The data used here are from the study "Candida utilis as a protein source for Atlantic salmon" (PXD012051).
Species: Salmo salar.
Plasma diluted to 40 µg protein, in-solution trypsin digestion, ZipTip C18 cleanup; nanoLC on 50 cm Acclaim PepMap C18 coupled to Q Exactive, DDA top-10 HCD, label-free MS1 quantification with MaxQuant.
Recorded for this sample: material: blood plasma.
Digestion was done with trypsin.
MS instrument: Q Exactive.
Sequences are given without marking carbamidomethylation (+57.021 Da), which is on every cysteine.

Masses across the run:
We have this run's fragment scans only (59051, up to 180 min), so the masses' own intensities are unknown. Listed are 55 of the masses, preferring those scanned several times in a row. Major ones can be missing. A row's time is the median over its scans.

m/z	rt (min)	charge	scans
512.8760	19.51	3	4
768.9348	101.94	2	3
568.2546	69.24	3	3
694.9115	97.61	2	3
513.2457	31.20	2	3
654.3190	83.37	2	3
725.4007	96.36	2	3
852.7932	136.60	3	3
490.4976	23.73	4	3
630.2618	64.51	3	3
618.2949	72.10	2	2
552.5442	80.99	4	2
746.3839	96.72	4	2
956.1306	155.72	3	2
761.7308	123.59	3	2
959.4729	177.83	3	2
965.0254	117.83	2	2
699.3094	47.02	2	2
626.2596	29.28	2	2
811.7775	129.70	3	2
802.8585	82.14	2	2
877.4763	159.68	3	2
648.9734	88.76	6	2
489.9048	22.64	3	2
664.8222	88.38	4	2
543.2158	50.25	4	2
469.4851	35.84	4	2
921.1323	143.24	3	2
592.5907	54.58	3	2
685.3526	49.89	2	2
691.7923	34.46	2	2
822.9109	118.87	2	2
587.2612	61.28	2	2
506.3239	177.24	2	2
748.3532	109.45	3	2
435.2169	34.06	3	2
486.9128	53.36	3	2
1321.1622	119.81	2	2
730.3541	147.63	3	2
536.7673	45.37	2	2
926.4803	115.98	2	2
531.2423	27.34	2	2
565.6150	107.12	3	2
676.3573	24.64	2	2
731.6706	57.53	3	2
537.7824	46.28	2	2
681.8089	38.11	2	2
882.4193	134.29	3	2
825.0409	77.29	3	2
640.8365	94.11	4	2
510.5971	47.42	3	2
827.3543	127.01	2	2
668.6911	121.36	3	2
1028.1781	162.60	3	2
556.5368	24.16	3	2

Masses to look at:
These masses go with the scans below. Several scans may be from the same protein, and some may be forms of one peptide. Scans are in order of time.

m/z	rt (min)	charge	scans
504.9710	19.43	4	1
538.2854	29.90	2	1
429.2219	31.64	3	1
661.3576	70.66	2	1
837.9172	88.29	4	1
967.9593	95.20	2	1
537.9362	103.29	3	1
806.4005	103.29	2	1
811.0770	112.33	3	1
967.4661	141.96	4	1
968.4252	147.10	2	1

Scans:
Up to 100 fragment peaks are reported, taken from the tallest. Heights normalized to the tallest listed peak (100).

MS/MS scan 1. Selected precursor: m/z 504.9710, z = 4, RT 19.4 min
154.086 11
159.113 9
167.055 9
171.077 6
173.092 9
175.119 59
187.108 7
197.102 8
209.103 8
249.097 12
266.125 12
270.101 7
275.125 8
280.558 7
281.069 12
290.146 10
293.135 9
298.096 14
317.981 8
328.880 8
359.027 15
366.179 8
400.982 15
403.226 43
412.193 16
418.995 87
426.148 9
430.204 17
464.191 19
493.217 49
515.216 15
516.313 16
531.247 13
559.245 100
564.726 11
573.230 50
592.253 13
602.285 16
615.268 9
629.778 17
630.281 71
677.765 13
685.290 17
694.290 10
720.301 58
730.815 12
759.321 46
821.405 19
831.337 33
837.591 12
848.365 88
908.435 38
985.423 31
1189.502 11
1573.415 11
Explained peaks:
y1: 175.119
b2-NH3: 197.102
internal-HQ: 266.125
internal-CH-CO: 270.101
internal-CH: 298.096
b4-H2O: 412.193
b4: 430.204
y3: 464.191
y7^2+: 493.217
a5: 531.247
b5: 559.245
y8-NH3^2+: 564.726
y8^2+: 573.230
y4: 592.253
a6: 602.285
y9^2+: 629.778
b6: 630.281
y10-H2O^2+: 685.290
y10^2+: 694.290
y5: 720.301
b7: 759.321
y6-NH3: 831.337
y6: 848.365
y7: 985.423
Interpretation: GRDTEAELCHQQQCER (confidence 0.99)

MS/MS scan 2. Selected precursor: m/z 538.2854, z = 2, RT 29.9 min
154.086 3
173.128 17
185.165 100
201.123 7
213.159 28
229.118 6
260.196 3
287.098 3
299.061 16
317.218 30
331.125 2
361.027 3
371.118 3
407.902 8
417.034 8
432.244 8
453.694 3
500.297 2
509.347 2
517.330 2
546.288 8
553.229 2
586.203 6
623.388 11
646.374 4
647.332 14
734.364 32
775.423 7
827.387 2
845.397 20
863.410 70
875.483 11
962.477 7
Explained peaks:
a2: 185.165
internal-VE-CO: 201.123
b2: 213.159
internal-VE: 229.118
y2: 260.196
internal-NDG: 287.098
y3: 317.218
internal-TND: 331.125
y4: 432.244
y5: 546.288
y6: 647.332
y7: 734.364
y8-H2O: 845.397
y8: 863.410
y9: 962.477
Interpretation: LVESTNDGLK (confidence 0.99)

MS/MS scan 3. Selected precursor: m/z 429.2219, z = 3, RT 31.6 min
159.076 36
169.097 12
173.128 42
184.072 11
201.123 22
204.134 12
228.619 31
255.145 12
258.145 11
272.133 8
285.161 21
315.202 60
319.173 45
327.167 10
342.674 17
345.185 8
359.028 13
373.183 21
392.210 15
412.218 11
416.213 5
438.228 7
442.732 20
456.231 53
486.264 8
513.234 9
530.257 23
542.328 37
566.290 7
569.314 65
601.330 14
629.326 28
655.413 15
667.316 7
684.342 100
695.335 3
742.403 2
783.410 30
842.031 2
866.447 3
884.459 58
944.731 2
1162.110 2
Explained peaks:
b2: 159.076
internal-VT-CO: 173.128
internal-VT: 201.123
y4^2+: 228.619
internal-GVT: 258.145
y5^2+: 285.161
y3: 319.173
y6^2+: 342.674
y7^2+: 392.210
y8^2+: 442.732
y4: 456.231
y5: 569.314
y6-NH3: 667.316
y6: 684.342
y7: 783.410
y8-H2O: 866.447
y8: 884.459
Interpretation: TGSGVTVDLHSGR (confidence 0.99)

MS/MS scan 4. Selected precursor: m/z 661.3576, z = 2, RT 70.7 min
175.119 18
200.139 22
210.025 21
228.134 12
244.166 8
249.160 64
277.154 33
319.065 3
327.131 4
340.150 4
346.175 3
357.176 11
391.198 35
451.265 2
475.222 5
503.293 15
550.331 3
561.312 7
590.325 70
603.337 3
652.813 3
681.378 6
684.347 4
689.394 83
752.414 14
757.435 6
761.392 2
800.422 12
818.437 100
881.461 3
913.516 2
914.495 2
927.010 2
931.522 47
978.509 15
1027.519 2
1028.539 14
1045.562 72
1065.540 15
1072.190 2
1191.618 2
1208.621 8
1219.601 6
Explained peaks:
y1: 175.119
internal-NL-CO: 200.139
internal-NL: 228.134
a2: 249.160
b2: 277.154
internal-NLE: 357.176
b3: 391.198
y4: 503.293
y5: 590.325
y6: 689.394
y7-H2O: 800.422
y7: 818.437
y8-H2O: 913.516
y8-NH3: 914.495
y8: 931.522
y9-NH3: 1028.539
y9: 1045.562
y10: 1208.621
Interpretation: LYNLEVSSQIR (confidence 0.99)

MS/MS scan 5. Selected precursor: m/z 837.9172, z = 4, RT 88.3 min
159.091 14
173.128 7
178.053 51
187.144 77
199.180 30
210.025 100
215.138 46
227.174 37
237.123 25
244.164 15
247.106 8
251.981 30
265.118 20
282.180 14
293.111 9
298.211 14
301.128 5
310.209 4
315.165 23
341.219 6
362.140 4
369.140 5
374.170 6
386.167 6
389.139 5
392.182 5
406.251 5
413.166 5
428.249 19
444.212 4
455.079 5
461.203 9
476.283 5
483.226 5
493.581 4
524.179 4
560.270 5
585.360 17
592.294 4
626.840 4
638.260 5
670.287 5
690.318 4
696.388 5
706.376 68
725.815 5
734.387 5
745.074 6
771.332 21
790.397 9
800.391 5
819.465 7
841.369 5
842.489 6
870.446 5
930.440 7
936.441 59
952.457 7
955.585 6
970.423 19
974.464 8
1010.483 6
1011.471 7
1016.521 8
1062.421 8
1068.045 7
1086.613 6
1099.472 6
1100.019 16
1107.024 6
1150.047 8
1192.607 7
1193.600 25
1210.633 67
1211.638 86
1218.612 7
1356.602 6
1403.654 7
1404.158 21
Explained peaks:
a2: 173.128
b3-H2O: 282.180
b4: 428.249
y5: 585.360
y6-H2O: 696.388
y7: 842.489
y8: 955.585
b17-H2O^2+: 974.464
y17^2+: 1010.483
y9: 1086.613
y24^2+: 1403.654
y24^2+ isotope: 1404.158
Interpretation: ISVQIPEADKDMYECSVSHAMLKEPIVEK at M+2 (confidence 0.90)

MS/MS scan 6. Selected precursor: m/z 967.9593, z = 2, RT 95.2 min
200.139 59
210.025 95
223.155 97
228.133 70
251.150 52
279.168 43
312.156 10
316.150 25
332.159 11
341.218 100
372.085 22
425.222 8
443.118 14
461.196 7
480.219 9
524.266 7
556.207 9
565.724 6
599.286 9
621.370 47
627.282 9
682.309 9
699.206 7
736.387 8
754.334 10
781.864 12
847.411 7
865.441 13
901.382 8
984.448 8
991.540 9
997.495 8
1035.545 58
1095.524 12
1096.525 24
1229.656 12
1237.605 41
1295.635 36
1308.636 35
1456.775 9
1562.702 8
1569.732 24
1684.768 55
Explained peaks:
a2: 223.155
b2: 251.150
b4: 480.219
y5: 621.370
b5: 627.282
y6: 736.387
y7: 865.441
y9: 1035.545
y11: 1237.605
y12: 1308.636
y14: 1569.732
y15: 1684.768
Interpretation: HIDNFASDGIEDSVLFR (confidence 0.90)

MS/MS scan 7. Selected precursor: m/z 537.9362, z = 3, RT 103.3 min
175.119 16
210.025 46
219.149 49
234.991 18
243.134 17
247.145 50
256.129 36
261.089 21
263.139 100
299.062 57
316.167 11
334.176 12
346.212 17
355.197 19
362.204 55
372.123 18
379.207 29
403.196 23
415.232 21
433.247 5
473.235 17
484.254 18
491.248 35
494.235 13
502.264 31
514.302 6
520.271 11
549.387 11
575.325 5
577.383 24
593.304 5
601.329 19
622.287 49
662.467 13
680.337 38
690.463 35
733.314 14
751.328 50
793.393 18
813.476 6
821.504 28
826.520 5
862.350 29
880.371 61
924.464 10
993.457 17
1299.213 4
Explained peaks:
a2: 219.149
internal-IE: 243.134
b2: 247.145
internal-EM: 261.089
internal-FVS-H2O: 316.167
internal-FVS: 334.176
b3: 346.212
y3: 362.204
b4-H2O: 415.232
b4: 433.247
y4-H2O: 473.235
y4: 491.248
b5-H2O: 502.264
b5: 520.271
b6-H2O: 601.329
y5: 622.287
y6-H2O: 733.314
y6: 751.328
y7: 880.371
y8: 993.457
Interpretation: VFVSSVIEEMESQK (confidence 0.99)

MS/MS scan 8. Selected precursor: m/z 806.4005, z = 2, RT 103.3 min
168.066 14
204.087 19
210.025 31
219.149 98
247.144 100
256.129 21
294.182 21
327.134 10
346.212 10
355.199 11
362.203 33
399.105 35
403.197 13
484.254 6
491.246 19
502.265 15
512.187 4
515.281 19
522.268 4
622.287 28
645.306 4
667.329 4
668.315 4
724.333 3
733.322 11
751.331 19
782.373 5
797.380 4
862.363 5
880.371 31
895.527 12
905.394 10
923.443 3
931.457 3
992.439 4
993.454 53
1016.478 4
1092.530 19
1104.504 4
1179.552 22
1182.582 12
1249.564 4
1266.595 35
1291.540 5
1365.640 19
The same neutral mass as scan 7, in a different charge state and at about the same time. The peaks in common include that scan's b2, b3, y3, y4, y5, y6, y7 and y8.
Explained peaks:
a2: 219.149
b2: 247.144
b3: 346.212
y3: 362.203
y4: 491.246
b5-H2O: 502.265
y5: 622.287
y6-H2O: 733.322
y6: 751.331
y7-H2O: 862.363
y7: 880.371
y8: 993.454
y9: 1092.530
y10: 1179.552
y11-NH3: 1249.564
y11: 1266.595
Interpretation: VFVSSVIEEMESQK (confidence 0.99)

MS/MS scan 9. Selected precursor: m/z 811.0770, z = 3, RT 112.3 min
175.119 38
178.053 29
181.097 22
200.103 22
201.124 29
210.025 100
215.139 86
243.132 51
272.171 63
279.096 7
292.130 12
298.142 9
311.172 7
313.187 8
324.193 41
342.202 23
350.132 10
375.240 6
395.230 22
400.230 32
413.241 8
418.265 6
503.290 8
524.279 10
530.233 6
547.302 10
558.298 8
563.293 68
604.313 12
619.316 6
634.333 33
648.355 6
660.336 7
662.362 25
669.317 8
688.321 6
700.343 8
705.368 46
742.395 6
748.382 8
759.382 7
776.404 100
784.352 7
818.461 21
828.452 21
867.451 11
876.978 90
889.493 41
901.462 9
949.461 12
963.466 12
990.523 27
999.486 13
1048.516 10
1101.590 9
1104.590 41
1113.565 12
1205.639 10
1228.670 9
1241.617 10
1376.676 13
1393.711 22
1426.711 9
Explained peaks:
y1: 175.119
a2: 215.139
b2: 243.132
y2: 272.171
internal-YD: 279.096
internal-YQ: 292.130
b3-H2O: 324.193
b3: 342.202
internal-AYD: 350.132
b4-H2O: 395.230
y3: 400.230
b4: 413.241
b5-H2O: 558.298
y4: 563.293
y5: 662.362
y6-NH3: 759.382
y6: 776.404
y7: 889.493
y8: 990.523
y9: 1104.590
y10: 1205.639
y12-NH3: 1376.676
y12: 1393.711
Interpretation: EIVAYDTFVSTTNTLNVYQPR (confidence 0.99)

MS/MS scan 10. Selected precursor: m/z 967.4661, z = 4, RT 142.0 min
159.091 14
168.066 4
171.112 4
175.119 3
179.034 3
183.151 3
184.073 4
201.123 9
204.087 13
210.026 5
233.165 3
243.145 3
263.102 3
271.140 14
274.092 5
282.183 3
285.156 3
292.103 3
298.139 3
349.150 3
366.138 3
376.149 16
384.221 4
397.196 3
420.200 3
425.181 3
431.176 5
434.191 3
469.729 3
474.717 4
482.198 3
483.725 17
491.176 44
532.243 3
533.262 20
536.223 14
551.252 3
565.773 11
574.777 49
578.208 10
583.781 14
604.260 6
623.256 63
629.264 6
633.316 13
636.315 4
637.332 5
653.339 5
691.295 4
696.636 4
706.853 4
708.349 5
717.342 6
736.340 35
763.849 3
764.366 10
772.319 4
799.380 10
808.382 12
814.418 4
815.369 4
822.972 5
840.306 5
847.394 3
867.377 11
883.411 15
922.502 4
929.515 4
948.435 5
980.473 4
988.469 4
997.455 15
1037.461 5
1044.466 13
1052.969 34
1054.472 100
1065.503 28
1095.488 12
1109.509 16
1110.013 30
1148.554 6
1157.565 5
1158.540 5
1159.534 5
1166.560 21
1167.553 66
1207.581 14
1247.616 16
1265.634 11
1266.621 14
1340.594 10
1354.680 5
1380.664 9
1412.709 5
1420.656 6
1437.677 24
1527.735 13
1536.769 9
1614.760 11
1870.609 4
Explained peaks:
internal-LG: 171.112
y1: 175.119
internal-TV: 201.123
internal-FD: 263.102
internal-VGN: 271.140
internal-LGN: 285.156
internal-PYD: 376.149
b7-H2O^2+: 425.181
b7^2+: 434.191
b8-H2O^2+: 474.717
b4: 482.198
b8^2+: 483.725
internal-PYDD: 491.176
b9^2+: 533.262
y5: 536.223
b10-H2O^2+: 574.777
b10^2+: 583.781
internal-PYDDI: 604.260
y6: 623.256
b5: 629.264
b11^2+: 633.316
b12^2+: 706.853
internal-PYDDII: 717.342
y7: 736.340
b13^2+: 764.366
b14-NH3^2+: 799.380
b15-H2O^2+: 847.394
b7: 867.377
y8: 883.411
b8-H2O: 948.435
y19-NH3^2+: 988.469
y9: 997.455
y10-NH3: 1037.461
b18-NH3^2+: 1044.466
b18^2+: 1052.969
y10: 1054.472
b9: 1065.503
b19^2+: 1109.509
b19^2+ isotope: 1110.013
b10-H2O: 1148.554
b10: 1166.560
y11: 1167.553
b11-H2O: 1247.616
b11: 1265.634
y12: 1266.621
y13: 1380.664
b12: 1412.709
y14-NH3: 1420.656
y14: 1437.677
b13: 1527.735
y15: 1536.769
b14: 1614.760
Interpretation: TDQHFHTVVTVFDSPYDDIIVGNVLGNFLSCSGGR (confidence 0.99)

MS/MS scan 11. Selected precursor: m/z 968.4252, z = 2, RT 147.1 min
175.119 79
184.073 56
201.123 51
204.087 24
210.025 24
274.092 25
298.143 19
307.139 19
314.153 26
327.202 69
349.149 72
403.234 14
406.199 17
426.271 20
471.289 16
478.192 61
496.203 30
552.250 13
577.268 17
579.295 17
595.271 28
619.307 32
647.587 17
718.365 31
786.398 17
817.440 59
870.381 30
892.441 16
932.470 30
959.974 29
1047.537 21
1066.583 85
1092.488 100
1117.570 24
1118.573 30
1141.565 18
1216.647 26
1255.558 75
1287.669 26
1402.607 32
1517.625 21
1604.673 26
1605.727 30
Explained peaks:
y1: 175.119
b3-H2O: 314.153
y3: 403.234
y5: 619.307
y6: 718.365
y7: 817.440
y8: 932.470
y9: 1092.488
y10: 1255.558
y11: 1402.607
y13: 1604.673
Interpretation: MSISDFYCDVVSELDR (confidence 0.99)

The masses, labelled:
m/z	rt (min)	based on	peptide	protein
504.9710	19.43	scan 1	GRDTEAELCHQQQCER	adamts13
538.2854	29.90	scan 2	LVESTNDGLK	Uncharacterized protein (A0ABM3CXL7)
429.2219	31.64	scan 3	TGSGVTVDLHSGR	Uncharacterized protein (A0ABM3CXL7)
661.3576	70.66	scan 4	LYNLEVSSQIR	Uncharacterized protein (A0ABM3CXL7)
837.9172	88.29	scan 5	ISVQIPEADKDMYECSVSHAMLKEPIVEK at M+2	Sasa-ZBA
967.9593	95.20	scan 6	HIDNFASDGIEDSVLFR	Uncharacterized protein (A0ABM3CXL7)
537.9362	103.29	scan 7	VFVSSVIEEMESQK	Uncharacterized protein (A0ABM3CXL7)
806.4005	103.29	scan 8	VFVSSVIEEMESQK	Uncharacterized protein (A0ABM3CXL7)
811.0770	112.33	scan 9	EIVAYDTFVSTTNTLNVYQPR	Uncharacterized protein (A0ABM3CXL7)
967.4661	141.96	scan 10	TDQHFHTVVTVFDSPYDDIIVGNVLGNFLSCSGGR	Uncharacterized protein (A0ABM3CXL7)
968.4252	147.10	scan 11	MSISDFYCDVVSELDR	Uncharacterized protein (A0ABM3CXL7)

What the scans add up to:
- Scans 2, 3, 4, 6, 7, 8, 9, 10 and 11: 8 peptides of Uncharacterized protein (LOC106570873, A0ABM3CXL7). These scans cover residues 122-131, 199-219, 567-582, 1094-1128, 1521-1533, 1605-1621, 1867-1880 and 2285-2295 of its 2626 residues.